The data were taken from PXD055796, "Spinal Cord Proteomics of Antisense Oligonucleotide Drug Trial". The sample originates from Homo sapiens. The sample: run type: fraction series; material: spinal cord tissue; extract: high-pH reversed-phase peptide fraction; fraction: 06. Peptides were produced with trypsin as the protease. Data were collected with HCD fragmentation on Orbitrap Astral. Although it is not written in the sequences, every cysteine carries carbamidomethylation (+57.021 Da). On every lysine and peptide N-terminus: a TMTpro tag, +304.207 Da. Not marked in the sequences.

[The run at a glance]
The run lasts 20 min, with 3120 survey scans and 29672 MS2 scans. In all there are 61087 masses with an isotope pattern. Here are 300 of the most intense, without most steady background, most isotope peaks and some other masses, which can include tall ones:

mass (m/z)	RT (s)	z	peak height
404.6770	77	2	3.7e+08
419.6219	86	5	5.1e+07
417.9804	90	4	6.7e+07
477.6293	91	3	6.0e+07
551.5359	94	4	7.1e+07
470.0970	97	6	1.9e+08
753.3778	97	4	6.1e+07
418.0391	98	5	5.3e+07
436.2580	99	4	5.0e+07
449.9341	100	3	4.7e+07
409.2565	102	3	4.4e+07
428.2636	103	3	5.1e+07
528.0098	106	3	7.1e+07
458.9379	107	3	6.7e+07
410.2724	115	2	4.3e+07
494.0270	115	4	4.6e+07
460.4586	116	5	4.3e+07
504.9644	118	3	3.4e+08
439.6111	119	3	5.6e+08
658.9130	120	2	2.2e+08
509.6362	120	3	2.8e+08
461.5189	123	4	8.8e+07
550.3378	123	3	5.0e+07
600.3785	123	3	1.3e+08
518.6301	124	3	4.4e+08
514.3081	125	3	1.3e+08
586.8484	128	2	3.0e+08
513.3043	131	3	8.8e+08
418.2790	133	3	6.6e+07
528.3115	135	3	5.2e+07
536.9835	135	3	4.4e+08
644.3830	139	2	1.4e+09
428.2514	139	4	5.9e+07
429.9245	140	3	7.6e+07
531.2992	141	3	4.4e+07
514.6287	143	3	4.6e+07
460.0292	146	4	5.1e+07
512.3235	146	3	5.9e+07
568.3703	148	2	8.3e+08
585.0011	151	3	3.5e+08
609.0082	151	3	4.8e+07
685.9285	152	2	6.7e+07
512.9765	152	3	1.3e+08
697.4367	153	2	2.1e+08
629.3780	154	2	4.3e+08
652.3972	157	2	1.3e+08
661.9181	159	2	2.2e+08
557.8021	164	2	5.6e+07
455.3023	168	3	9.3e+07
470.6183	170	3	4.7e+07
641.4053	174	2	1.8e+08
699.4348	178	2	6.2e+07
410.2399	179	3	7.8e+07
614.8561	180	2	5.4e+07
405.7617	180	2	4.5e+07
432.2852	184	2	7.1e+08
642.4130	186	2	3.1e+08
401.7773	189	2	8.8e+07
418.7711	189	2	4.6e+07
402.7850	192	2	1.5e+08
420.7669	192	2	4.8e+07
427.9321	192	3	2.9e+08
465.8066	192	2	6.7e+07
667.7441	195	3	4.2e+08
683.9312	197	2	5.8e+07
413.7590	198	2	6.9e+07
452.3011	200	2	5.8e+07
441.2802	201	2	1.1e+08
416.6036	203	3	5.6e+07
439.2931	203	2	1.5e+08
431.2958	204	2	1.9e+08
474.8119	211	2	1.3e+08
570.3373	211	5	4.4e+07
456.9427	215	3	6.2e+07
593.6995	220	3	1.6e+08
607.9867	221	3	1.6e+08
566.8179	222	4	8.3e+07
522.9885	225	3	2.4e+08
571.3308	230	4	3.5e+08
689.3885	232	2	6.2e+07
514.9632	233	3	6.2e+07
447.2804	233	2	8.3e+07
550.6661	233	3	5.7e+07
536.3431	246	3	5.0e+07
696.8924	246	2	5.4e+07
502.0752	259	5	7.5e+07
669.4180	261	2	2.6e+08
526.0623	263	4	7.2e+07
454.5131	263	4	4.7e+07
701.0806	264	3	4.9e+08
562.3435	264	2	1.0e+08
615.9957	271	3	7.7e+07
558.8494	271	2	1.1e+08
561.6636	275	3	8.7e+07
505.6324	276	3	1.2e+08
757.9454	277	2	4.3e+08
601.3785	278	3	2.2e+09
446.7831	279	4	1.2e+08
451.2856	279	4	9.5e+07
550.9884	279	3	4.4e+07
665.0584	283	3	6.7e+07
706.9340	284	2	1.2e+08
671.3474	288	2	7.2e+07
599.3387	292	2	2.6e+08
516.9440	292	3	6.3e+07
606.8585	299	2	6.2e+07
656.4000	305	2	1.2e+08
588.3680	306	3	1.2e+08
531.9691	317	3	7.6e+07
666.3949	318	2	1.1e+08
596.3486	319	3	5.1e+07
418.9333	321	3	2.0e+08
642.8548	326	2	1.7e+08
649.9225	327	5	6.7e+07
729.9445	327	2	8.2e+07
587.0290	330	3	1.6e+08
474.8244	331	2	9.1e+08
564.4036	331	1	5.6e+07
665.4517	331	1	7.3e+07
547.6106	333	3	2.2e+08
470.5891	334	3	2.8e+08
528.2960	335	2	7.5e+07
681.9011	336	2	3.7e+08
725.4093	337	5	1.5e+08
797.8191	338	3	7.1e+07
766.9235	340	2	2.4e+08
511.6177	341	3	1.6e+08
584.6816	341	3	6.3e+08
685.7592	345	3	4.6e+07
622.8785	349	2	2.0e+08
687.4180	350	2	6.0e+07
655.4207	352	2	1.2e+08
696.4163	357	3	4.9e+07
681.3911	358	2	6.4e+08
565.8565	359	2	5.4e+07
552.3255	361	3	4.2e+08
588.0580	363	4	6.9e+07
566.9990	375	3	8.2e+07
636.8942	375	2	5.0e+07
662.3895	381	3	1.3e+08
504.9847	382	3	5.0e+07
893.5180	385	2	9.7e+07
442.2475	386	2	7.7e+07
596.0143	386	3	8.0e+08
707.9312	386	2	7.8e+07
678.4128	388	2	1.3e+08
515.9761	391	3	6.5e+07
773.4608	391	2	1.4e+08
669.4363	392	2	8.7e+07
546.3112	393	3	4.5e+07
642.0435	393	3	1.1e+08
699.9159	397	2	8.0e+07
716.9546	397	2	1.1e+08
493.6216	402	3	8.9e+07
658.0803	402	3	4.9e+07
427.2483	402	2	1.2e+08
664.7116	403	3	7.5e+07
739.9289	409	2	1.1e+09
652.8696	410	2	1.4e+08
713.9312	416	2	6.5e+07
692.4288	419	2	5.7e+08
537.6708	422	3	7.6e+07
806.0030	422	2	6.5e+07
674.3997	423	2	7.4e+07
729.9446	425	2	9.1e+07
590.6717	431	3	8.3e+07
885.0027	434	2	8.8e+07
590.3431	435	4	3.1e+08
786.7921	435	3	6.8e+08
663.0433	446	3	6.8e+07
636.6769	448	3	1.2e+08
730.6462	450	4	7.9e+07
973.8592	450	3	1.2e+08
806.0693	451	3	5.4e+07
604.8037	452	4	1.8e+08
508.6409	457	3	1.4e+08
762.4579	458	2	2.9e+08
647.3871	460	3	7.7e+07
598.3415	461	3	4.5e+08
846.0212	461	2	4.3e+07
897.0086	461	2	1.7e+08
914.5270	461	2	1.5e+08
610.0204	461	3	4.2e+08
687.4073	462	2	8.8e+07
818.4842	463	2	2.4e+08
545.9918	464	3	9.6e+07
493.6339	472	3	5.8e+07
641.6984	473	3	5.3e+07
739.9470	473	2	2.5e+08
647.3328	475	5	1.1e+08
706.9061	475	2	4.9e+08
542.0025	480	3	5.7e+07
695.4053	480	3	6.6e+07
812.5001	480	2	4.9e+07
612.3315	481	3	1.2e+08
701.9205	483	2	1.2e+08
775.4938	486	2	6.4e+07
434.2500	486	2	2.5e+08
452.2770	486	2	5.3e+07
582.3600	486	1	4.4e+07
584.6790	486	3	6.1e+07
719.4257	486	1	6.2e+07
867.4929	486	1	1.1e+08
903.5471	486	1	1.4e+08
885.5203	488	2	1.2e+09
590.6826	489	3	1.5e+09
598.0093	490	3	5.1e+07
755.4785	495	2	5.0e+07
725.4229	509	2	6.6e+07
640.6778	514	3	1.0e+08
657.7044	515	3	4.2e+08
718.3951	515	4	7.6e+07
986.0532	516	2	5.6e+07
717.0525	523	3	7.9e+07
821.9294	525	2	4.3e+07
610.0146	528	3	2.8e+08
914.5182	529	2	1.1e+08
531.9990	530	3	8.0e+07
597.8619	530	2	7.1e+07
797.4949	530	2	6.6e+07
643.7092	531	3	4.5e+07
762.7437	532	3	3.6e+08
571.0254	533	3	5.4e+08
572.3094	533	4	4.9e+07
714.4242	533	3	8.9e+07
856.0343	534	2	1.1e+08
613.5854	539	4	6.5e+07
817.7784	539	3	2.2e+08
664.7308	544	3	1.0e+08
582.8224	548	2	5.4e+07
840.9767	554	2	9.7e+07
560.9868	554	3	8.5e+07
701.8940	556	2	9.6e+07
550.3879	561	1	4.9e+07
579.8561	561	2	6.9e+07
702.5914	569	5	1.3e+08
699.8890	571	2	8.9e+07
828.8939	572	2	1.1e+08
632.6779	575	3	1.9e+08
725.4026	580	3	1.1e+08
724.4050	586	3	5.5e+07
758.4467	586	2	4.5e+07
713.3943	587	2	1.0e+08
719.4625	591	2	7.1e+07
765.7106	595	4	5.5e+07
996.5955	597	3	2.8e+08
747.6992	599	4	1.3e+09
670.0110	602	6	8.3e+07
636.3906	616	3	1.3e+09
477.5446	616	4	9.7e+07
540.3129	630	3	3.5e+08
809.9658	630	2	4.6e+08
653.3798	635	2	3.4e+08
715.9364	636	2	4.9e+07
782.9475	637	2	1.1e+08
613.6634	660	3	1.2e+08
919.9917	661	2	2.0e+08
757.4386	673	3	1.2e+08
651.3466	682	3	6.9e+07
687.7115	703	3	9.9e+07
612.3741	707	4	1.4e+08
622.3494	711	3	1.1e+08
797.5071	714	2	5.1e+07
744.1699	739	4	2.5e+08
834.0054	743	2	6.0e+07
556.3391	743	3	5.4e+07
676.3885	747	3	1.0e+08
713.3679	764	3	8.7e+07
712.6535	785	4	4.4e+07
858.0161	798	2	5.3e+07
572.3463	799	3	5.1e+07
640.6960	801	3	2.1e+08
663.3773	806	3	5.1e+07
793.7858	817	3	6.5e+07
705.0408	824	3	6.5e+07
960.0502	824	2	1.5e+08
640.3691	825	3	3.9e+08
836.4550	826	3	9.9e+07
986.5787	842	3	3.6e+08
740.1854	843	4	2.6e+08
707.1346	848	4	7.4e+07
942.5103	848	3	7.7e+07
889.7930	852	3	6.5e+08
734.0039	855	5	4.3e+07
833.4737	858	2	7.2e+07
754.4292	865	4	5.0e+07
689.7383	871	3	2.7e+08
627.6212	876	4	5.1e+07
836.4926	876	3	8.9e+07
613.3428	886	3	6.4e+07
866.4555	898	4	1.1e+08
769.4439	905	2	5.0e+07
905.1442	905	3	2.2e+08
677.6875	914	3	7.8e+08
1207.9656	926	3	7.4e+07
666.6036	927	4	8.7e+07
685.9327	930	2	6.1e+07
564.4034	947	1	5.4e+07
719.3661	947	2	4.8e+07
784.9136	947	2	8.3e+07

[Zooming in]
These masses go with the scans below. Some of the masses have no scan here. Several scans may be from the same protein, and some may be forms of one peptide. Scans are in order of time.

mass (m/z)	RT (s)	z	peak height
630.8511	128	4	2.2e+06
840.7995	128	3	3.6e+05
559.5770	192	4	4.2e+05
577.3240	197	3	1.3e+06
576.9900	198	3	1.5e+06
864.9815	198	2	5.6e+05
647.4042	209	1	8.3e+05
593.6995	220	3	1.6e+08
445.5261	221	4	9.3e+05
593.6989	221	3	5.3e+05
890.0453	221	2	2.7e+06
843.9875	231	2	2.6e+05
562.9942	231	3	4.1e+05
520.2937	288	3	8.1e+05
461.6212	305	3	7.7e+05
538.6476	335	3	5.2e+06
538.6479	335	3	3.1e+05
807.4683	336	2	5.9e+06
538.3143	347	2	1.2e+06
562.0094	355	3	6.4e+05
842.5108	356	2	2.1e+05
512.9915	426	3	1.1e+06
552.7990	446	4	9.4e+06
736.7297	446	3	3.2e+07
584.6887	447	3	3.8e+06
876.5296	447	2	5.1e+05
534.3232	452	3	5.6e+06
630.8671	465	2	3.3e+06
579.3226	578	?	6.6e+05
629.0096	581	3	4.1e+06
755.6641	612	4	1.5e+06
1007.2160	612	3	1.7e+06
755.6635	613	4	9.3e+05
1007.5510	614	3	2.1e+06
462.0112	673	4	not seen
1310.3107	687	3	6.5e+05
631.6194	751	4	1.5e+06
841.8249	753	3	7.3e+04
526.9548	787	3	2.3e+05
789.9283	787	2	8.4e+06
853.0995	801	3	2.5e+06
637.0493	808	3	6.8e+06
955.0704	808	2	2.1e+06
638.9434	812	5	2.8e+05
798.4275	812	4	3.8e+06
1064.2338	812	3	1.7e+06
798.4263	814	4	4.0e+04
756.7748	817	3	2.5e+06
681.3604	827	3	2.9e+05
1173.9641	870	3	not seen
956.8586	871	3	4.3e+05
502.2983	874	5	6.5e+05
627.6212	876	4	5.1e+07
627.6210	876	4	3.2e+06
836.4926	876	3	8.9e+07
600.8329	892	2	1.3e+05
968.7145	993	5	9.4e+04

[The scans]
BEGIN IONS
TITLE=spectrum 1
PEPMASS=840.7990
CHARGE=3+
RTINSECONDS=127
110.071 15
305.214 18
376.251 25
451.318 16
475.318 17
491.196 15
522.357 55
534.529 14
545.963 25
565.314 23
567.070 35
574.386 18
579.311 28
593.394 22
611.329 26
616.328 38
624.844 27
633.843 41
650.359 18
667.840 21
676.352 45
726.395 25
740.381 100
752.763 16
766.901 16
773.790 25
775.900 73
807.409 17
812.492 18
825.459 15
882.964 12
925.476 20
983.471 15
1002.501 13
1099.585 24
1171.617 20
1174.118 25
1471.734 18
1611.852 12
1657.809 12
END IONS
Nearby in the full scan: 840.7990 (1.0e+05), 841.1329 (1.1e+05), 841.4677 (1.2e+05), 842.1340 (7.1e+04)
Annotated peaks: 740.381 b12++, 775.900 b13++, 522.357 y2, 676.352 b11++, 579.311 b9++, 376.251 b1, 593.394 y3, 667.840 b11-NH3++, 305.214 whole tag, 574.386 b3, 812.492 b5, 475.318 b2, 451.318 y1, 766.901 b13-H2O++, 110.071 H immonium, 882.964 b15++
Proposed sequence: AVVTHSSGNHGQALTYAAK (99%)
Protein: Serine racemase (SRR, Q9GZT4)

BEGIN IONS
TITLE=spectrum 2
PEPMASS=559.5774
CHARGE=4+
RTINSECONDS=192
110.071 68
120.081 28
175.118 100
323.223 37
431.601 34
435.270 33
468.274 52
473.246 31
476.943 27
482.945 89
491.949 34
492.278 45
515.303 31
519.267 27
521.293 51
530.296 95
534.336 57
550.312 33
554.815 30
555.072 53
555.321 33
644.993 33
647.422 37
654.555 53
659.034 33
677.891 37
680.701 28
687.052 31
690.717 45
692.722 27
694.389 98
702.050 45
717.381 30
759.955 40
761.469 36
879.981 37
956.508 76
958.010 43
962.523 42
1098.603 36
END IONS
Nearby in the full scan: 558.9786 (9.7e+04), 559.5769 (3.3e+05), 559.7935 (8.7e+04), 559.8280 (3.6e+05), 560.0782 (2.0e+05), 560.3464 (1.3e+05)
Annotated peaks: 175.118 y1, 530.296 b8+++, 110.071 H immonium, 534.336 y4, 555.072 parent-H2O++++, 492.278 b7+++, 647.422 y5, 1098.603 y9, 761.469 y6, 435.270 y3, 555.321 parent-NH3++++, 120.081 F immonium
Proposed sequence: KREDAEHNLVLFR (98%)
Protein: Peripherin (PRPH, P41219)

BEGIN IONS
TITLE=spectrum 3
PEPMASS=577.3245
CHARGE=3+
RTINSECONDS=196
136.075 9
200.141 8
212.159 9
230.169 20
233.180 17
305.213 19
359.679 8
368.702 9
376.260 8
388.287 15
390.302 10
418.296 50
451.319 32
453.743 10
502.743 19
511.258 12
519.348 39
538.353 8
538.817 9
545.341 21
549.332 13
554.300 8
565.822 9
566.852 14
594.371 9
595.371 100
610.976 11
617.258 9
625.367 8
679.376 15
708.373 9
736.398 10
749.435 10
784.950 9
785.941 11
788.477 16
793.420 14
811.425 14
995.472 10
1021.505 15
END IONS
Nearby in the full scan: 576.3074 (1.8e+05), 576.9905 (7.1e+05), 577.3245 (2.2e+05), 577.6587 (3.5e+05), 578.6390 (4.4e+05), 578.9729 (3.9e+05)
Annotated peaks: 595.371 y3, 418.296 b1, 519.348 b2, 451.319 y1, 305.213 whole tag, 1021.505 b7, 679.376 b3, 793.420 b5, 390.302 a1, 736.398 b4, 538.353 y2
Proposed sequence: ITCGGNNIGSK picked at isotope +1 (99%)
Protein: Immunoglobulin lambda variable 3-9 (IGLV3-9, A0A075B6K5) (or a close relative)

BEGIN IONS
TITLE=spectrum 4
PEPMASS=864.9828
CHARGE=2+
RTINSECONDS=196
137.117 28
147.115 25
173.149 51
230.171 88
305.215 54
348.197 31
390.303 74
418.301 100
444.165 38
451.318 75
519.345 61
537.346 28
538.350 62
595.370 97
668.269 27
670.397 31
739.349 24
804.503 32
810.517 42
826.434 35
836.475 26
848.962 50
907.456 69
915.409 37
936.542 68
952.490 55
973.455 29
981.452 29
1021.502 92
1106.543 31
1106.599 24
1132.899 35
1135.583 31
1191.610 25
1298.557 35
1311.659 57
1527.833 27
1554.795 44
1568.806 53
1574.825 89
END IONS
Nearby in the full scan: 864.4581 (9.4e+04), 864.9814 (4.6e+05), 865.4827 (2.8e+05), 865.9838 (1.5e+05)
Annotated peaks: 418.301 b1, 595.370 y3, 1021.502 b7, 451.318 y1, 390.303 a1, 907.456 b6, 936.542 y6, 538.350 y2, 519.345 b2, 1311.659 y10, 305.215 whole tag, 1191.610 b9
Proposed sequence: ITCGGNNIGSK (99%)
Protein: Immunoglobulin lambda variable 3-9 (IGLV3-9, A0A075B6K5) (or a close relative)

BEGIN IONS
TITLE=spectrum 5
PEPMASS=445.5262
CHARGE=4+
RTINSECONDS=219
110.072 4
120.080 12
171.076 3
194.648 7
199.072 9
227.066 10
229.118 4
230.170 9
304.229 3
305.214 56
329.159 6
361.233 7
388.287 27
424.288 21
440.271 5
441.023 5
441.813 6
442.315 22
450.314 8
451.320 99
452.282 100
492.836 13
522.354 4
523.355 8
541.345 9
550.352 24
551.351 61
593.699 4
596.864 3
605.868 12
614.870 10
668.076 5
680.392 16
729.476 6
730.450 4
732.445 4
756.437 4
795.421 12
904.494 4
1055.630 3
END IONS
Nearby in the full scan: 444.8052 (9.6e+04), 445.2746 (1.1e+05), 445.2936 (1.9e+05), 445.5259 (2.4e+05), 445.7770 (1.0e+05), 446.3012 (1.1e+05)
Annotated peaks: 452.282 b1, 451.320 y1, 551.351 b2, 305.214 whole tag, 550.352 y4++, 442.315 y2++, 424.288 a1, 680.392 b3, 492.836 y3++, 795.421 b4, 120.080 F immonium, 605.868 y5-H2O++, 614.870 y5++, 541.345 y4-H2O++, 523.355 a2, 441.023 parent-H2O++++, 593.699 parent+++, 229.118 internal-VE
Proposed sequence: FVEDTKK (99%)
Protein: Carbonyl reductase [NADPH] 1 (CBR1, P16152)

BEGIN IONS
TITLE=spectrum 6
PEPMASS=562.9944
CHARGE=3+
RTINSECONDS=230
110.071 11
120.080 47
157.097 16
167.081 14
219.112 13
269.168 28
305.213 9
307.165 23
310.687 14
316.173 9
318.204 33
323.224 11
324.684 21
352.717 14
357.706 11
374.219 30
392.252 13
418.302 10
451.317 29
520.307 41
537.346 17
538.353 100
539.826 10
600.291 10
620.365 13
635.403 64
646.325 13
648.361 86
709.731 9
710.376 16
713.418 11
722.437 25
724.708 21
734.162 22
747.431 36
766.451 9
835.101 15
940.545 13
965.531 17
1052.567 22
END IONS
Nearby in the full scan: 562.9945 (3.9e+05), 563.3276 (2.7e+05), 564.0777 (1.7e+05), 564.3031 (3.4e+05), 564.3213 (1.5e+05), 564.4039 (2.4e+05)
Annotated peaks: 538.353 y2, 648.361 b3, 635.403 y3, 120.080 F immonium, 520.307 b2, 747.431 b4, 318.204 y3++, 451.317 y1, 722.437 y4, 1052.567 b7, 965.531 b6, 352.717 y4-H2O++, 620.365 a3, 940.545 y6, 392.252 b1, 219.112 internal-FA, 305.213 whole tag
Proposed sequence: SQQVFASPSK (99%)
Protein: Uncharacterized protein KIAA0930 (KIAA0930, Q6ICG6)

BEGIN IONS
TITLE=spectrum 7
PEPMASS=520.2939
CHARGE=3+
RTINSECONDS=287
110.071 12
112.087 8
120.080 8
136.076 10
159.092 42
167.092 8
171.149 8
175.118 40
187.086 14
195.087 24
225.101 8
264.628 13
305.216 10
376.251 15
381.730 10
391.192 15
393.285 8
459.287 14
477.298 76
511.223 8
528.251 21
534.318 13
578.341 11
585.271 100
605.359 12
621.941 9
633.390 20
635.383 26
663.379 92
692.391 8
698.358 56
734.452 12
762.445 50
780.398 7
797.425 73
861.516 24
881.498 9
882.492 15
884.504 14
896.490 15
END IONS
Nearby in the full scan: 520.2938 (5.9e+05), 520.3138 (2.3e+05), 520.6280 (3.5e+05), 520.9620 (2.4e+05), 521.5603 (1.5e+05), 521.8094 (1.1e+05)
Annotated peaks: 585.271 y5, 663.379 b3, 477.298 b2, 797.425 y7, 698.358 y6, 762.445 b4, 159.092 W immonium, 175.118 y1, 635.383 a3, 195.087 internal-GH, 861.516 b5, 528.251 y4, 376.251 b1, 391.192 y3, 896.490 y8, 459.287 b2-H2O, 264.628 y4++, 734.452 a4, 110.071 H immonium, 305.216 whole tag, 511.223 y4-NH3, 167.092 internal-GH-CO, 112.087 R-NH3 immonium, 780.398 y7-NH3
Proposed sequence: ATWVVLGHSER (99%)
Protein: Triosephosphate isomerase (TPI1, P60174)

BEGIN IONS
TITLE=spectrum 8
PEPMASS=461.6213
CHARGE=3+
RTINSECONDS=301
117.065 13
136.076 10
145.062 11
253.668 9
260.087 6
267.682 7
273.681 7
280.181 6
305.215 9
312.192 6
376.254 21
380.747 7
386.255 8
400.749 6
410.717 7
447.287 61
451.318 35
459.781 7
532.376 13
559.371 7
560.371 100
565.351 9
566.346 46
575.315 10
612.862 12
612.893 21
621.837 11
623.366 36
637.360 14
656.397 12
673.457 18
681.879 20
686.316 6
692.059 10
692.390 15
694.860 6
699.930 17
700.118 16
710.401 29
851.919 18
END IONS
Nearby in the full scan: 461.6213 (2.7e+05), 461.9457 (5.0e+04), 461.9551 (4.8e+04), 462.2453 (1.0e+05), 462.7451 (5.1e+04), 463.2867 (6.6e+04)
Annotated peaks: 560.371 b3, 447.287 b2, 566.346 y2, 623.366 y3, 451.318 y1, 710.401 y4, 376.254 b1, 673.457 b4, 692.390 y4-H2O, 532.376 a3, 117.065 internal-SG-CO, 145.062 internal-SG, 305.215 whole tag, 459.781 y6-H2O++, 260.087 internal-SGD, 312.192 y3++
Proposed sequence: AAILSGDK (99%)
Protein: Heat shock cognate 71 kDa protein (HSPA8, P11142)

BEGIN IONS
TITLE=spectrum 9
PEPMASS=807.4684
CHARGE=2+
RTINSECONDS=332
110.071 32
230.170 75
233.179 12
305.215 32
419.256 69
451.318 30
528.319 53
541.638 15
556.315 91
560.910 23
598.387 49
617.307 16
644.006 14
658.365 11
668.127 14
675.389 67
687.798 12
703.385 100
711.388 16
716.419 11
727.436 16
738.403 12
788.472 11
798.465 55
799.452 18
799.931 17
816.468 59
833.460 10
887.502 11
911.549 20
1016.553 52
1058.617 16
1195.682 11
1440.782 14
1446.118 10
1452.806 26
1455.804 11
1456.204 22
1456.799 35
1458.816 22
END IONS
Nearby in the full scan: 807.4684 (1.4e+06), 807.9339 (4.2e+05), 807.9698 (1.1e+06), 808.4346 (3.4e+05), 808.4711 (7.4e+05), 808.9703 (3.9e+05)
Annotated peaks: 703.385 b3, 556.315 b2, 419.256 b1, 675.389 a3, 816.468 b4, 798.465 y4, 528.319 a2, 1016.553 b6, 598.387 y2, 110.071 H immonium, 305.215 whole tag, 451.318 y1, 911.549 y5, 727.436 y3, 1058.617 y6, 1195.682 y7, 788.472 a4, 887.502 b5
Proposed sequence: NHFIAEFK (99%)
Protein: Heat shock cognate 71 kDa protein (HSPA8, P11142)

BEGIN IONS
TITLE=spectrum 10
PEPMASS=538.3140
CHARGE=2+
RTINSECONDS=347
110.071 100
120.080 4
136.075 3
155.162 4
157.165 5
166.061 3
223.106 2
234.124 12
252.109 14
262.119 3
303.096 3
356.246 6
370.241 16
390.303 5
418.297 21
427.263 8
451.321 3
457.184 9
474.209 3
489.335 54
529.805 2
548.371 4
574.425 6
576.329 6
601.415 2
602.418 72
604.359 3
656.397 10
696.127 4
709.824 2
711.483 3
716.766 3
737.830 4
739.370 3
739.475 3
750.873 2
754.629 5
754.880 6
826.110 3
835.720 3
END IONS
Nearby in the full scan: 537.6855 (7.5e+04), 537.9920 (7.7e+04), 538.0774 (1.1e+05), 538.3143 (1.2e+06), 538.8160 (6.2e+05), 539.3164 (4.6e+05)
Annotated peaks: 110.071 H immonium, 602.418 b3, 489.335 b2, 418.297 b1, 370.241 b4++, 252.109 internal-HN, 234.124 internal-NF-CO, 457.184 y4-NH3, 427.263 b5++, 574.425 a3, 390.303 a1, 120.080 F immonium, 711.483 a4, 474.209 y4, 262.119 internal-NF, 739.475 b4, 223.106 y2, 529.805 parent-NH3++
Proposed sequence: LALHNFG (50%)
Protein: Nuclear transport factor 2 (NUTF2, P61970), if the peptide is right

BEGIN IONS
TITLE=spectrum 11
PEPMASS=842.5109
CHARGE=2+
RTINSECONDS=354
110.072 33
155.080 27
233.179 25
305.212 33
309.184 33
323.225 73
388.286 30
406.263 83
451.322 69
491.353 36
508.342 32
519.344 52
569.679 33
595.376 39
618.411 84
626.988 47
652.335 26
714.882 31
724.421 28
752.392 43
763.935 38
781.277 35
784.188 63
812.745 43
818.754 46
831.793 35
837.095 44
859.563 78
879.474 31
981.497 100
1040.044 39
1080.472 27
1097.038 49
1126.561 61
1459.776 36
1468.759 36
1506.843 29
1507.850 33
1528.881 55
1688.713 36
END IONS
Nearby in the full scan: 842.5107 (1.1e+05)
Annotated peaks: 618.411 b3, 406.263 b1, 859.563 b5, 451.322 y1, 519.344 b2, 491.353 a2, 508.342 y2, 724.421 y4
Proposed sequence: TLVLQTSEGK (98%)
Protein: Isoform 5 of E3 ubiquitin-protein ligase TRIM9 (TRIM9, Q9C026-5)

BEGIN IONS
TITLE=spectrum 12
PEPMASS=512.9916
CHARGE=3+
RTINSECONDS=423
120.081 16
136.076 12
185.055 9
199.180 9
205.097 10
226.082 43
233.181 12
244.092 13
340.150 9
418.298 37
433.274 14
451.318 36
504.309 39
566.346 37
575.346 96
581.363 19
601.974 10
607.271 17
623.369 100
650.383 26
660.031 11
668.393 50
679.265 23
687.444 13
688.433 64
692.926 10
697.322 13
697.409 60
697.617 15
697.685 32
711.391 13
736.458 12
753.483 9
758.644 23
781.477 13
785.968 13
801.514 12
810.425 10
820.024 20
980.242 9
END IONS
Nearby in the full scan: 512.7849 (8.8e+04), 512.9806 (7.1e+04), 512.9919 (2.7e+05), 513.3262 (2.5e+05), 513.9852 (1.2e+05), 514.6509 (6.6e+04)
Annotated peaks: 623.369 y3, 575.346 b3, 688.433 b4, 504.309 b2, 566.346 y2, 451.318 y1, 433.274 b1, 801.514 b5, 736.458 y4
Proposed sequence: QAAILIGDK (99%)
Protein: Heat shock-related 70 kDa protein 2 (HSPA2, P54652)

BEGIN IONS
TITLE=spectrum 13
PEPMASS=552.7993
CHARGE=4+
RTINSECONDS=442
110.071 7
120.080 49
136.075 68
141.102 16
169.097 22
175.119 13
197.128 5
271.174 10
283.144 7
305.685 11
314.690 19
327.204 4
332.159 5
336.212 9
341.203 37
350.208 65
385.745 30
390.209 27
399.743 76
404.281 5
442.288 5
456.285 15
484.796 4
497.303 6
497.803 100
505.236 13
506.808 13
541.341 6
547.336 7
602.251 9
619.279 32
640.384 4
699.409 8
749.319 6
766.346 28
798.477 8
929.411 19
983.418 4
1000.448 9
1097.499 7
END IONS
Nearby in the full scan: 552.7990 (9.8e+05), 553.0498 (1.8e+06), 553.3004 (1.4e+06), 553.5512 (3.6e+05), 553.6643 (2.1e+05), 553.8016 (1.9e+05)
Annotated peaks: 497.803 b7-H2O++, 399.743 b5++, 136.075 Y immonium, 350.208 b4++, 120.080 F immonium, 341.203 b4-H2O++, 619.279 y5, 766.346 y6, 390.209 y3, 169.097 internal-PA, 929.411 y7, 314.690 b3++, 141.102 internal-PA-CO, 456.285 b6++, 506.808 b7++, 505.236 y4, 175.119 y1, 305.685 b3-H2O++, 271.174 b2++, 1000.448 y8, 602.251 y5-NH3, 798.477 b5, 699.409 b4, 1097.499 y9, 547.336 b8-H2O++, 110.071 H immonium, 541.341 b2, 749.319 y6-NH3, 332.159 internal-PAY, 404.281 b1, 197.128 internal-VP, 983.418 y8-NH3, 640.384 b10++
Proposed sequence: VHSAVITVPAYFNDSQR (99%)
Protein: Heat shock-related 70 kDa protein 2 (HSPA2, P54652)

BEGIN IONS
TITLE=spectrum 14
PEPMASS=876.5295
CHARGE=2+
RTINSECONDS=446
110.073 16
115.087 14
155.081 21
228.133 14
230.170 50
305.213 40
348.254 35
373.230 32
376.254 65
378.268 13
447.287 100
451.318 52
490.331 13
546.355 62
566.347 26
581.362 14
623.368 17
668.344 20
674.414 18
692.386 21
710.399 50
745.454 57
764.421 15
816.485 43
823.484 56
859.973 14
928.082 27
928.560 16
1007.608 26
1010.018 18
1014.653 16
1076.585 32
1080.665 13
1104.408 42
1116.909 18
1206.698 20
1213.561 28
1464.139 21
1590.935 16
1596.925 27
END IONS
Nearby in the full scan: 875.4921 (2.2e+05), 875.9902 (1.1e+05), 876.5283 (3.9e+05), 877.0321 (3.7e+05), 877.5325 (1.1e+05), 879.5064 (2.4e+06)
Against scan 8, the neutral mass is about 369.20 Da heavier. Shared peaks include that scan's b1, b2, y1, y2, y3 and y4.
Annotated peaks: 447.287 b2, 376.254 b1, 546.355 b3, 745.454 b5, 823.484 y5, 451.318 y1, 710.399 y4, 816.485 b6, 305.213 whole tag, 348.254 a1, 566.347 y2, 1007.608 y7, 692.386 y4-H2O, 1206.698 y9, 674.414 b4, 623.368 y3, 228.133 internal-VQ
Proposed sequence: AAVQAAILSGDK (99%)
Protein: Heat shock cognate 71 kDa protein (HSPA8, P11142)

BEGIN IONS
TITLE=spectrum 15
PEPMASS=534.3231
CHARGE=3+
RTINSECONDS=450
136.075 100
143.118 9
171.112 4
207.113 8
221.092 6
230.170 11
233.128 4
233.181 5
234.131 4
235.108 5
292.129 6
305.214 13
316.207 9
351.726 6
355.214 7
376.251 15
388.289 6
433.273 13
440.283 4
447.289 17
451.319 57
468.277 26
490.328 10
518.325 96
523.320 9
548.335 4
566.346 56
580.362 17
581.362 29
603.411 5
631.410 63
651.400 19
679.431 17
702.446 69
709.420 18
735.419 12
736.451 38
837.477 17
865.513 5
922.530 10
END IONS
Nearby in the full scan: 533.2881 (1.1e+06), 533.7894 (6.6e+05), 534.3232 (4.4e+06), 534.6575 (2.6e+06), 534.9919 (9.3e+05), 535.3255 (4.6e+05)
Annotated peaks: 136.075 Y immonium, 518.325 b3, 702.446 b5, 631.410 b4, 451.319 y1, 566.346 y2, 736.451 y4, 447.289 b2, 679.431 y3, 376.251 b1, 305.214 whole tag, 922.530 b7, 490.328 a3, 143.118 internal-GL-CO, 207.113 internal-AY-CO, 221.092 internal-YG, 292.129 internal-AYG, 235.108 internal-AY, 603.411 a4, 865.513 b6, 548.335 y2-H2O, 171.112 internal-GL
Proposed sequence: AAALAYGLDK (50%); else AAAIAYGLDK (50%)
Protein: Heat shock cognate 71 kDa protein (HSPA8, P11142) (or a close relative)

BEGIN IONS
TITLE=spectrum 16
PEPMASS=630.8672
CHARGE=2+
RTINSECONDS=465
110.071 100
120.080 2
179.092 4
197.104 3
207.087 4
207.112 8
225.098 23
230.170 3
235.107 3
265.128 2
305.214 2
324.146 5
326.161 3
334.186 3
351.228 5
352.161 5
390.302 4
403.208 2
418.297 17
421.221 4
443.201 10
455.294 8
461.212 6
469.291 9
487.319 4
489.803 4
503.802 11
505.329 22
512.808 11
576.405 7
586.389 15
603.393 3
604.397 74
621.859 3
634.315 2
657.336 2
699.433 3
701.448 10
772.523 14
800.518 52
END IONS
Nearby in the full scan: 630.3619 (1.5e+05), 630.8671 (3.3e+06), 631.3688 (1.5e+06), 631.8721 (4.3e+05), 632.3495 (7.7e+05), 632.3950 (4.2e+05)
Annotated peaks: 110.071 H immonium, 604.397 b3, 800.518 b5, 225.098 internal-HS, 505.329 b2, 418.297 b1, 586.389 b3-H2O, 772.523 a5, 512.808 b7++, 503.802 b7-H2O++, 701.448 b4, 443.201 y4-H2O, 469.291 b6++, 207.112 internal-SF-CO, 576.405 a3, 461.212 y4, 487.319 b2-H2O, 207.087 internal-HS-H2O, 421.221 internal-PVHS, 390.302 a1, 334.186 internal-PVH, 621.859 parent-H2O++, 235.107 internal-SF, 197.104 internal-HS-CO, 120.080 F immonium, 305.214 whole tag, 657.336 y6
Proposed sequence: ISVPVHSFA (99%)
Protein: Peripherin (PRPH, P41219)

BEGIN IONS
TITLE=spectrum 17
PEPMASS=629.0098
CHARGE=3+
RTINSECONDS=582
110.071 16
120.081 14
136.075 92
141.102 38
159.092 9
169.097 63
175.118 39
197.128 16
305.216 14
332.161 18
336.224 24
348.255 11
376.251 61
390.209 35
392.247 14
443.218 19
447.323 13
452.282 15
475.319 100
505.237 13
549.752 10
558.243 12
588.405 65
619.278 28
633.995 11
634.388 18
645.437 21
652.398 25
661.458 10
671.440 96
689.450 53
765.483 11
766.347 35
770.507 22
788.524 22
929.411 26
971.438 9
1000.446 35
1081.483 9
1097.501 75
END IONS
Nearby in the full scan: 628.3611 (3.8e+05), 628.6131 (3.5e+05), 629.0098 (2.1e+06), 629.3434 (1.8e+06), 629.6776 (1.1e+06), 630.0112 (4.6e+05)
Compared with scan 13, this peptide measures about 323.16 Da lighter. The peaks in common include that scan's y1, y3, y4, y5, y6, y7, y8 and y9. Shifted by that mass: that scan's b4 to 376.251 (b1 here), b5 to 475.319 (b2 here).
Annotated peaks: 475.319 b2, 671.440 b4-H2O, 136.075 Y immonium, 1097.501 y9, 588.405 b3, 169.097 internal-PA, 376.251 b1, 689.450 b4, 175.118 y1, 141.102 internal-PA-CO, 1000.446 y8, 390.209 y3, 766.347 y6, 619.278 y5, 929.411 y7, 770.507 b5-H2O, 788.524 b5, 332.161 internal-PAY, 197.128 internal-VP, 305.216 whole tag, 120.081 F immonium, 447.323 a2, 505.237 y4, 348.255 a1, 661.458 a4
Proposed sequence: AVITVPAYFNDSQR (99%)
Protein: Heat shock-related 70 kDa protein 2 (HSPA2, P54652) (or a close relative)

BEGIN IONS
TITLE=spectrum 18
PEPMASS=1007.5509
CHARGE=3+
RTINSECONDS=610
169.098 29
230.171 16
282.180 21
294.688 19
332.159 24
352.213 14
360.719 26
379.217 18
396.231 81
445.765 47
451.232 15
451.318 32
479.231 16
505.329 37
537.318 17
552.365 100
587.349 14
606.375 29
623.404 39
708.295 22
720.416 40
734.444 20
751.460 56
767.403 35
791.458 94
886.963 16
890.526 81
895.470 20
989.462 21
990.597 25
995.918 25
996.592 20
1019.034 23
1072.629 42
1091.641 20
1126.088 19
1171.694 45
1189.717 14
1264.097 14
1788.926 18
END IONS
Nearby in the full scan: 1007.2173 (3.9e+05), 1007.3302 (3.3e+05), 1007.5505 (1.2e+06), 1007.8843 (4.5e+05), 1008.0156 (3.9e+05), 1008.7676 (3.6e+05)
Annotated peaks: 552.365 y2, 791.458 b5, 890.526 b6, 751.460 y4, 445.765 y5-NH3++, 1171.694 b9-H2O, 1072.629 b8-H2O, 720.416 b4, 623.404 y3, 505.329 b2, 451.318 y1, 606.375 b3, 169.098 internal-PA, 332.159 internal-PAY, 734.444 y4-NH3, 1126.088 b18-H2O++, 1189.717 b9
Proposed sequence: TVTNAVVTVPAYFN[+0.9840]DSQRQATK picked at isotope +1 (50%); else TVTNAVVTVPAYFNDSQ[+0.9840]RQATK picked at isotope +1 (30%); else TVTNAVVTVPAYFNDSQRQ[+0.9840]ATK picked at isotope +1 (5%)
Protein: Heat shock cognate 71 kDa protein (HSPA8, P11142)

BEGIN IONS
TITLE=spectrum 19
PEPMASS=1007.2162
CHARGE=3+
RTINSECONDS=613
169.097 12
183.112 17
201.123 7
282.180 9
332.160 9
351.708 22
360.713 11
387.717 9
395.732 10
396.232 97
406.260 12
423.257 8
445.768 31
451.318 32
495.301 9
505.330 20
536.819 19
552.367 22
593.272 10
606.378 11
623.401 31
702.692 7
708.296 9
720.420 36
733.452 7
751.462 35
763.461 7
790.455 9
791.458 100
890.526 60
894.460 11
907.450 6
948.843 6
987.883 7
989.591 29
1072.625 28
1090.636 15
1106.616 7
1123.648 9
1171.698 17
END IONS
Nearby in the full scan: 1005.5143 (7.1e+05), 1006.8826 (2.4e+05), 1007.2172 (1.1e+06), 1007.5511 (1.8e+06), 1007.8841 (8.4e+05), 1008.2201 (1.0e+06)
Annotated peaks: 791.458 b5, 890.526 b6, 720.420 b4, 751.462 y4, 451.318 y1, 623.401 y3, 445.768 y5-H2O++, 989.591 b7, 1072.625 b8-H2O, 552.367 y2, 505.330 b2, 1171.698 b9-H2O, 183.112 internal-VT-H2O, 1090.636 b8, 169.097 internal-PA, 406.260 b1, 606.378 b3, 593.272 internal-PAYFN, 332.160 internal-PAY, 708.296 internal-PAYFND, 1123.648 y7, 763.461 a5, 733.452 y4-H2O, 1106.616 y7-NH3, 201.123 internal-VT, 907.450 y13-NH3++
Proposed sequence: TVTNAVVTVPAYFNDSQR[+0.9840]QATK (90%)
Protein: Heat shock cognate 71 kDa protein (HSPA8, P11142)

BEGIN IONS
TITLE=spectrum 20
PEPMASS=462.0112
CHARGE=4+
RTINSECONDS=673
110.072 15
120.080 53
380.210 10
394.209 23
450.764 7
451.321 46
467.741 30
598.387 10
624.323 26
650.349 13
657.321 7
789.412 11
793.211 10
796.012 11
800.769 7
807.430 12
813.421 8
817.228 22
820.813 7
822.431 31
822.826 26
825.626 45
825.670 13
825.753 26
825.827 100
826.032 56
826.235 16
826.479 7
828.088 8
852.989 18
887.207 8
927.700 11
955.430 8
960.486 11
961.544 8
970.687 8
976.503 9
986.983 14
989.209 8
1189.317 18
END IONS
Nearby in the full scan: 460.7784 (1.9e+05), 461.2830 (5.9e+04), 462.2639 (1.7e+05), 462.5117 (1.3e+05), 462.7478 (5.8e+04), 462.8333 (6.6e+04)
Against scan 9, the neutral mass is about 231.09 Da heavier. Recurring here: scan 9's y1 and y2. Shifted by that mass: that scan's b1 to 650.349 (b3 here).
Annotated peaks: 120.080 F immonium, 451.321 y1, 467.741 b5++, 624.323 b8++, 394.209 b4++, 110.072 H immonium, 650.349 b3, 598.387 y2
Proposed sequence: MVN[+0.9840]HFIAEFK (95%)
Protein: Heat shock cognate 71 kDa protein (HSPA8, P11142)

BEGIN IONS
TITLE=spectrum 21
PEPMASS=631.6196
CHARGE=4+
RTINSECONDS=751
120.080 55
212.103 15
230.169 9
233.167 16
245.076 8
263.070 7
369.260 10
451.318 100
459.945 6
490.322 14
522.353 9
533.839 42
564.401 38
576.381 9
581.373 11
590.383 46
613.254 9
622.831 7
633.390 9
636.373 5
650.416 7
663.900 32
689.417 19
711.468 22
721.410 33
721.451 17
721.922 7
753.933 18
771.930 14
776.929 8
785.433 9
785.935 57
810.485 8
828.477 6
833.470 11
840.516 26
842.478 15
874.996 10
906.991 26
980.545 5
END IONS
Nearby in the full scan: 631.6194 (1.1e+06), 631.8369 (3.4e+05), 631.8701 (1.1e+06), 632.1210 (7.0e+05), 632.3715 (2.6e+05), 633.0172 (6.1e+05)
Annotated peaks: 451.318 y1, 785.935 b8++, 120.080 F immonium, 590.383 b5++, 533.839 b4++, 564.401 y2, 721.410 b7++, 663.900 b6++, 906.991 b10++, 840.516 y4, 711.468 y3, 842.478 b9++, 490.322 b3++, 581.373 b5-H2O++, 833.470 b9-H2O++, 369.260 b1++, 776.929 b8-H2O++, 245.076 internal-DE, 263.070 internal-M[+15.9949]D, 980.545 b11++
Proposed sequence: KIESLM[+15.9949]DEIEFLK (99%)
Protein: Peripherin (PRPH, P41219)

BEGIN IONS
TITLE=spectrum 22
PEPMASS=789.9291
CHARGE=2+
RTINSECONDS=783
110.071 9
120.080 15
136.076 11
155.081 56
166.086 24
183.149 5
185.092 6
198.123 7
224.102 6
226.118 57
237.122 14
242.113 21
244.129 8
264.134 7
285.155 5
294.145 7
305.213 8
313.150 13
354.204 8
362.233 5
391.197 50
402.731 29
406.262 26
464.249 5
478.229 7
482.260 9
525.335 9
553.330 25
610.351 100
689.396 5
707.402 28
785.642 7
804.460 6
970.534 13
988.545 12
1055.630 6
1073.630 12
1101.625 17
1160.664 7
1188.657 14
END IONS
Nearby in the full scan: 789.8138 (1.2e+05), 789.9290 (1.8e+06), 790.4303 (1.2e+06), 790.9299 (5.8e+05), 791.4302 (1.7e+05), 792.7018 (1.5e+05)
Annotated peaks: 610.351 b3, 226.118 internal-PGA, 155.081 internal-GP, 391.197 y4, 707.402 b4, 406.262 b1, 553.330 b2, 166.086 y1, 242.113 internal-SPG, 1101.625 b8, 120.080 F immonium, 1188.657 b9, 237.122 y2, 970.534 b7-H2O, 313.150 internal-SPGA, 1073.630 a8, 988.545 b7, 482.260 internal-PPSLS, 525.335 a2, 305.213 whole tag, 1160.664 a9, 478.229 y5, 294.145 y3, 804.460 b5, 185.092 internal-PS, 224.102 internal-SPG-H2O, 689.396 b4-H2O
Proposed sequence: TFGPPPSLSPGAF (99%)
Protein: Peripherin (PRPH, P41219)

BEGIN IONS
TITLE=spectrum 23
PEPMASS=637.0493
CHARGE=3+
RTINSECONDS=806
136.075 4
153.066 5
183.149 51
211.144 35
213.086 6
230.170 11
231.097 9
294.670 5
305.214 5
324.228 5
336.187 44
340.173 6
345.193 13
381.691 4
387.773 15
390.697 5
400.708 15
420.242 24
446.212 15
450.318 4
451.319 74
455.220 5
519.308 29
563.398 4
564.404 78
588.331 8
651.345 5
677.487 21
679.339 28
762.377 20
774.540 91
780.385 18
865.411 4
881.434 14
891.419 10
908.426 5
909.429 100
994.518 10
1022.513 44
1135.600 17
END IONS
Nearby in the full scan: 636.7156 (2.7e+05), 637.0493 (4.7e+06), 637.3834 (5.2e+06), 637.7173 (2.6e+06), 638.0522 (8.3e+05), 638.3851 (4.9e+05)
Annotated peaks: 909.429 b5, 774.540 y4, 564.404 y2, 451.319 y1, 183.149 internal-LP-CO, 1022.513 b6, 211.144 internal-LP, 519.308 b2, 679.339 b3, 420.242 b1, 677.487 y3, 762.377 b4-H2O, 780.385 b4, 1135.600 b7, 387.773 y4++, 881.434 a5, 994.518 a6, 891.419 b5-H2O, 231.097 internal-TE, 213.086 internal-TE-H2O, 651.345 a3, 324.228 internal-LLP, 305.214 whole tag
Proposed sequence: DVCTELLPLIK (99%)
Protein: Carbonyl reductase [NADPH] 1 (CBR1, P16152)

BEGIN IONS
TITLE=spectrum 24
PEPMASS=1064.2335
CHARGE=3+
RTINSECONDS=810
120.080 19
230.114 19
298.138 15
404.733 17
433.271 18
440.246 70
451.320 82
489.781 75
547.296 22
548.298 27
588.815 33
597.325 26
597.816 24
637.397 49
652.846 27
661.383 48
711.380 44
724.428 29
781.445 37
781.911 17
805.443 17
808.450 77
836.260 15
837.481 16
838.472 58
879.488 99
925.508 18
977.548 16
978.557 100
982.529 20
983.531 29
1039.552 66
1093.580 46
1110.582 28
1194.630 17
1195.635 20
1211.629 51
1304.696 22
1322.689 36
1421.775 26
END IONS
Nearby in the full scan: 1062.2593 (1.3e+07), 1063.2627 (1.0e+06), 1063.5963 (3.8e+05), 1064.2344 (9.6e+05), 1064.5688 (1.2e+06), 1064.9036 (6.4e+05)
Annotated peaks: 978.557 b6, 879.488 b5, 451.320 y1, 808.450 b4, 1039.552 y8, 838.472 y5, 1211.629 y10, 637.397 y2, 661.383 b3, 1093.580 b7, 781.445 y4, 1322.689 b9, 724.428 y3, 1110.582 y9, 548.298 b2, 982.529 y7, 1195.635 b8 M+1, 230.114 internal-TQ, 120.080 F immonium, 925.508 y6, 433.271 b1, 1194.630 b8
Proposed sequence: QDLFAVDTQVGTVTSLTAGGSGGSWK (99%)
Protein: Acylamino-acid-releasing enzyme (APEH, P13798)

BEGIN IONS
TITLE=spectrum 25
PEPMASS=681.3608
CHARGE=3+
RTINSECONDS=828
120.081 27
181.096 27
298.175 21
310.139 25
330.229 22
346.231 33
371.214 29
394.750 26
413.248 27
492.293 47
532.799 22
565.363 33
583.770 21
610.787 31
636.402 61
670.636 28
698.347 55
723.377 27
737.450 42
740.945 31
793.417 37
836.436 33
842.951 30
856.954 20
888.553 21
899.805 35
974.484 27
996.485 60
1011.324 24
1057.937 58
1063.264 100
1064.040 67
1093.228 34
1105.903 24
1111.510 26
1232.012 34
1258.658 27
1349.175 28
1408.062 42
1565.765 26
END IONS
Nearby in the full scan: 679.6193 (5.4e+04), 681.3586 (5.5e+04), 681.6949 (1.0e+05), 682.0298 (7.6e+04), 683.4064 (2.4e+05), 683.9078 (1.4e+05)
Annotated peaks: 636.402 b3, 996.485 y9, 492.293 y4, 737.450 b4, 565.363 b2, 120.081 F immonium, 1111.510 y10, 310.139 internal-PPN[+0.9840]
Proposed sequence: FLATPPN[+0.9840]GNFADAVFR (90%)
Protein: DnaJ homolog subfamily C member 13 (DNAJC13, O75165)

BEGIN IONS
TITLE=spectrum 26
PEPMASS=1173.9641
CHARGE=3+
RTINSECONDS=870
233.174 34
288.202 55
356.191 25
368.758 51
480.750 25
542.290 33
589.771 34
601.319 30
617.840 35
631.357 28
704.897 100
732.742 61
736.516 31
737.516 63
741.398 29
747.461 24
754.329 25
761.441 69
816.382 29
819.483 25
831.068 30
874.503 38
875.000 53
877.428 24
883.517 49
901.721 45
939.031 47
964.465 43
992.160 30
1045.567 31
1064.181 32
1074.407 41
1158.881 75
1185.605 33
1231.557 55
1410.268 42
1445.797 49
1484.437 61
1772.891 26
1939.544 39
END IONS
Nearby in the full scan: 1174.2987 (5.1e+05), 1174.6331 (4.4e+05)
Annotated peaks: 704.897 b7++, 761.441 b8++, 737.516 b1, 288.202 y2, 1231.557 y11, 875.000 b10++, 939.031 b11++, 816.382 y7, 356.191 internal-VQQ, 877.428 y16-H2O++
Proposed sequence: KPSETQELVQQVLSLATQDSDNPDLR (90%)
Protein: AP-2 complex subunit beta (AP2B1, P63010)

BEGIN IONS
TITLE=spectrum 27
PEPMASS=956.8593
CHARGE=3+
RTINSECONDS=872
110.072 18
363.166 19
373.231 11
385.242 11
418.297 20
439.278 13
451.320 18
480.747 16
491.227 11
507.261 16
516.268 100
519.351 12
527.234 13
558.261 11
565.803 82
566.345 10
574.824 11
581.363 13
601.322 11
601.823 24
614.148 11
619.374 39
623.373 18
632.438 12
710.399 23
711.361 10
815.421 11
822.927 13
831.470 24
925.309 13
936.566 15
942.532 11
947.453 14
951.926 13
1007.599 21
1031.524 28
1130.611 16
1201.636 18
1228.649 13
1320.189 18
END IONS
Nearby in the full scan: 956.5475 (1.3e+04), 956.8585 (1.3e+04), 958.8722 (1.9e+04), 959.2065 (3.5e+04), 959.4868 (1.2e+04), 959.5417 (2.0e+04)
Relative to scan 14, this peptide measures about 1116.51 Da heavier. The peaks in common include that scan's y1, y2, y3, y4 and y7.
Annotated peaks: 619.374 b3, 1031.524 b7, 710.399 y4, 1007.599 y7, 363.166 internal-AYGA, 451.320 y1, 623.373 y3, 1201.636 b9, 1130.611 b8, 936.566 y6, 385.242 internal-AILS, 566.345 y2
Proposed sequence: SINPDEAVAYGAAVQAAILSGDK (90%)
Protein: Heat shock cognate 71 kDa protein (HSPA8, P11142)

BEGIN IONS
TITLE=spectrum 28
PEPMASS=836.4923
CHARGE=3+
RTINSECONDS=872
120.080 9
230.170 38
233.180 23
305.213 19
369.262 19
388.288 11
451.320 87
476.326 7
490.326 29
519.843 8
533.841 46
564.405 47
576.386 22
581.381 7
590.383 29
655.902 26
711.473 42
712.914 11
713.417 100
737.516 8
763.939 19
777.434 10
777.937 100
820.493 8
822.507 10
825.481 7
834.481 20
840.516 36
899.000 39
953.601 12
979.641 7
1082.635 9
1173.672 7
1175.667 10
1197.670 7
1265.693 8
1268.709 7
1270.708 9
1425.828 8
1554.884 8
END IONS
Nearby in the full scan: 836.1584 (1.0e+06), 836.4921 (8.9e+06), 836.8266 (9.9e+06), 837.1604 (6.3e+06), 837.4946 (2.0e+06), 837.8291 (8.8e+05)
Relative to scan 21, this peptide measures about 15.99 Da lighter. The peaks in common include scan 21's b1++, b3++, b4++, b5++, y1, y2, y3 and y4. Shifted by that mass, divided by the ion's charge: scan 21's b6++ to 655.902, b7++ to 713.417, b8++ to 777.937, b9++ to 834.481, b10++ to 899.000.
Annotated peaks: 713.417 b7++, 777.937 b8++, 451.320 y1, 564.405 y2, 533.841 b4++, 711.473 y3, 899.000 b10++, 840.516 y4, 490.326 b3++, 590.383 b5++, 655.902 b6++, 834.481 b9++, 305.213 whole tag, 369.262 b1++, 953.601 y5, 822.507 y4-H2O, 1082.635 y6, 120.080 F immonium, 1425.828 b7, 737.516 b1, 979.641 b3, 825.481 b9-H2O++, 581.381 b5-H2O++, 1197.670 y7
Proposed sequence: KIESLMDEIEFLK (99%)
Protein: Peripherin (PRPH, P41219)

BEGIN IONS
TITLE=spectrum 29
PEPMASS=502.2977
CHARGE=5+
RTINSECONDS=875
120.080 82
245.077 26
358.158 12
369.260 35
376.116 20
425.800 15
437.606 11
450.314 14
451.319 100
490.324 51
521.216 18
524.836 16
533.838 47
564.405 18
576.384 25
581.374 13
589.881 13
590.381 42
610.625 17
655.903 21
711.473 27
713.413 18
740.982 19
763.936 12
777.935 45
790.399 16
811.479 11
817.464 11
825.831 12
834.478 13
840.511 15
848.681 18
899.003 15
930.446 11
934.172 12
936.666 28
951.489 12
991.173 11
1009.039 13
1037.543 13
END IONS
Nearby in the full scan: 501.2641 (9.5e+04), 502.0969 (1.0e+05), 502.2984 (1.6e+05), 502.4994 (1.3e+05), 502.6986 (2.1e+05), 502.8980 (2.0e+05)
The same neutral mass as scan 28, in a different charge state and at about the same time. Shared peaks include that scan's b7++, b8++, b9++, b10++, y1, y2, y3 and y4.
Annotated peaks: 451.319 y1, 120.080 F immonium, 490.324 b3++, 533.838 b4++, 777.935 b8++, 590.381 b5++, 369.260 b1++, 711.473 y3, 245.077 internal-DE, 655.903 b6++, 376.116 internal-MDE, 713.413 b7++, 564.405 y2, 524.836 b4-H2O++, 425.800 b2++, 899.003 b10++, 840.511 y4, 834.478 b9++, 581.374 b5-H2O++, 358.158 internal-DEI
Proposed sequence: KIESLMDEIEFLK (99%)
Protein: Peripherin (PRPH, P41219)

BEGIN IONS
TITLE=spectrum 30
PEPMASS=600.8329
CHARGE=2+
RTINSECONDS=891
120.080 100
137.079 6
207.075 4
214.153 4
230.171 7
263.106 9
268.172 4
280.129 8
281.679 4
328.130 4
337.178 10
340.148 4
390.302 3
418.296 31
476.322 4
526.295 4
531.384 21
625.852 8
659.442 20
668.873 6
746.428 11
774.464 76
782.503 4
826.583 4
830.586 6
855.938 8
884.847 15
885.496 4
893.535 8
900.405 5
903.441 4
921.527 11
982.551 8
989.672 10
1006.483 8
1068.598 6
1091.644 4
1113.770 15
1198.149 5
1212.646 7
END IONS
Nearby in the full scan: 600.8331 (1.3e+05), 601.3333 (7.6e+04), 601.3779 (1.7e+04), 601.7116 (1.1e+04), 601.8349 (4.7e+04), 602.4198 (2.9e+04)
Annotated peaks: 120.080 F immonium, 774.464 b4, 418.296 b1, 531.384 b2, 659.442 b3, 921.527 b5, 263.106 y2-NH3, 280.129 y2, 893.535 a5, 1068.598 b6, 390.302 a1
Proposed sequence: LLQDFFN (98%)
Protein: Heat shock cognate 71 kDa protein (HSPA8, P11142) (or a close relative)

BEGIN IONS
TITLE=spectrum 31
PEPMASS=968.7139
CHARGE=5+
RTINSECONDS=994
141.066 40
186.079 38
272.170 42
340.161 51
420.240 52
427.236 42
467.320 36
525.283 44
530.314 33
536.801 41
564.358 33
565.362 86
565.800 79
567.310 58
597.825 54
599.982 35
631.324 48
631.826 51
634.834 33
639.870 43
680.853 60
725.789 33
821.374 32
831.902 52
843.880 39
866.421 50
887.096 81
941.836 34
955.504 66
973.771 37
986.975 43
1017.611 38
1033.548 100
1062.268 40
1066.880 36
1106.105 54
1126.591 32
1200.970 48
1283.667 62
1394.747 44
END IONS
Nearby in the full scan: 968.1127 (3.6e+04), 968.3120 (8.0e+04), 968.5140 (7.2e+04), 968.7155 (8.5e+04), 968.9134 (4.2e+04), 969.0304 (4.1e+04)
Annotated peaks: 1033.548 b7, 565.362 y2, 420.240 b1, 1017.611 y6, 1126.591 y29+++
Proposed sequence: DLIADSNPMVVANAVAALSEISESHPNSNLLDLNPQNINK picked at isotope +3 (55%)
Protein: AP-2 complex subunit beta (AP2B1, P63010), if the peptide is right

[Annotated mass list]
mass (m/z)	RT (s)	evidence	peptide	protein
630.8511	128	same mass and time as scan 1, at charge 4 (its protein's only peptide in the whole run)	AVVTHSSGNHGQALTYAAK	SRR (rests on one peptide)
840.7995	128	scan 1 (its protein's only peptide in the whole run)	AVVTHSSGNHGQALTYAAK	SRR (rests on one peptide)
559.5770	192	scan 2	KREDAEHNLVLFR	PRPH
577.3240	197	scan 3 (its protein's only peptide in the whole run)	ITCGGNNIGSK picked at isotope +1	IGLV3-9 (or a close relative) (rests on one peptide)
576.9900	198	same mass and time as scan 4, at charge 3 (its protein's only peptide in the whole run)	ITCGGNNIGSK	IGLV3-9 (or a close relative) (rests on one peptide)
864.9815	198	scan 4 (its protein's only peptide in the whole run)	ITCGGNNIGSK	IGLV3-9 (or a close relative) (rests on one peptide)
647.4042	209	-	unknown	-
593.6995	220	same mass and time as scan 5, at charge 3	FVEDTKK	CBR1
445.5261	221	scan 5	FVEDTKK	CBR1
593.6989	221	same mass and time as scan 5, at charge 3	FVEDTKK	CBR1
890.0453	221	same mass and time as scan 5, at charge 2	FVEDTKK	CBR1
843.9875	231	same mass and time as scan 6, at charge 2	SQQVFASPSK	KIAA0930
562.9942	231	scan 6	SQQVFASPSK	KIAA0930
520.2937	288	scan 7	ATWVVLGHSER	TPI1
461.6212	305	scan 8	AAILSGDK	HSPA8
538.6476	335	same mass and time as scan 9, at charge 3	NHFIAEFK	HSPA8
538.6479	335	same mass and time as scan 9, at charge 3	NHFIAEFK	HSPA8
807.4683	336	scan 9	NHFIAEFK	HSPA8
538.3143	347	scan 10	LALHNFG (only a guess)	NUTF2, if the peptide is right
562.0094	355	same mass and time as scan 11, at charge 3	TLVLQTSEGK	TRIM9
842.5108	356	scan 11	TLVLQTSEGK	TRIM9
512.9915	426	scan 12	QAAILIGDK	HSPA2
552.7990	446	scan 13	VHSAVITVPAYFNDSQR	HSPA2
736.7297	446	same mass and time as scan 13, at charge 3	VHSAVITVPAYFNDSQR	HSPA2
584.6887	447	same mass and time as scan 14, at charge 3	AAVQAAILSGDK	HSPA8
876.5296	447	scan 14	AAVQAAILSGDK	HSPA8
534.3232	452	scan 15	AAALAYGLDK (I or L uncertain)	HSPA8 (or a close relative)
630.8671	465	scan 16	ISVPVHSFA	PRPH
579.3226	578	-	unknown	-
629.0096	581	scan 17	AVITVPAYFNDSQR	HSPA2 (or a close relative)
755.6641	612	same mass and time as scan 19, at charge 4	TVTNAVVTVPAYFNDSQR[+0.9840]QATK	HSPA8
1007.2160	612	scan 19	TVTNAVVTVPAYFNDSQR[+0.9840]QATK	HSPA8
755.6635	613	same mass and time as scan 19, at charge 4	TVTNAVVTVPAYFNDSQR[+0.9840]QATK	HSPA8
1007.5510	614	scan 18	TVTNAVVTVPAYFN[+0.9840]DSQRQATK picked at isotope +1 (uncertain)	HSPA8
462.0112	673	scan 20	MVN[+0.9840]HFIAEFK	HSPA8
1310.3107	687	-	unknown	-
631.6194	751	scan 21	KIESLM[+15.9949]DEIEFLK	PRPH
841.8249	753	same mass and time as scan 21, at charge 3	KIESLM[+15.9949]DEIEFLK	PRPH
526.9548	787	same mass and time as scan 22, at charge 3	TFGPPPSLSPGAF	PRPH
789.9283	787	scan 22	TFGPPPSLSPGAF	PRPH
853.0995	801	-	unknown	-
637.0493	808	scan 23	DVCTELLPLIK	CBR1
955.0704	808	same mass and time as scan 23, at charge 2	DVCTELLPLIK	CBR1
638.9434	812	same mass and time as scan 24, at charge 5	QDLFAVDTQVGTVTSLTAGGSGGSWK	APEH
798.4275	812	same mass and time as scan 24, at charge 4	QDLFAVDTQVGTVTSLTAGGSGGSWK	APEH
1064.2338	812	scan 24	QDLFAVDTQVGTVTSLTAGGSGGSWK	APEH
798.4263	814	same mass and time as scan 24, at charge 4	QDLFAVDTQVGTVTSLTAGGSGGSWK	APEH
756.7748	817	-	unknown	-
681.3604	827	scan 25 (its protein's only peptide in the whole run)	FLATPPN[+0.9840]GNFADAVFR	DNAJC13 (rests on one peptide)
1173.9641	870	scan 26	KPSETQELVQQVLSLATQDSDNPDLR	AP2B1
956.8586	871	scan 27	SINPDEAVAYGAAVQAAILSGDK	HSPA8
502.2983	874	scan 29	KIESLMDEIEFLK	PRPH
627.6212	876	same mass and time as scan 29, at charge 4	KIESLMDEIEFLK	PRPH
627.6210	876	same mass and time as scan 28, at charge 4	KIESLMDEIEFLK	PRPH
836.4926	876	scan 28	KIESLMDEIEFLK	PRPH
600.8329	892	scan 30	LLQDFFN	HSPA8 (or a close relative)
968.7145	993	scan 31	DLIADSNPMVVANAVAALSEISESHPNSNLLDLNPQNINK picked at isotope +3 (uncertain)	AP2B1, if the peptide is right

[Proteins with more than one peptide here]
- Scans 2, 16, 21, 22, 28 and 29: 4 peptides of Peripherin (PRPH, P41219). These scans cover residues 20-32, 189-201, 217-229 and 407-415 of its 470 residues.
- Scans 5 and 23: 2 peptides of Carbonyl reductase [NADPH] 1 (CBR1, P16152). These scans cover residues 120-130 and 175-181 of its 277 residues.
- Scans 8, 9, 14, 15, 18, 19, 20, 27 and 30: 8 peptides of Heat shock cognate 71 kDa protein (HSPA8, P11142). These scans cover residues 138-159, 178-187, 237-246, 349-355 and 362-384 of its 646 residues. 2 of the peptides could also come from a close relative.
- Scans 12, 13 and 17: 3 peptides of Heat shock-related 70 kDa protein 2 (HSPA2, P54652). These scans cover residues 140-156 and 379-387 of its 639 residues. 1 of the peptides could also come from a close relative.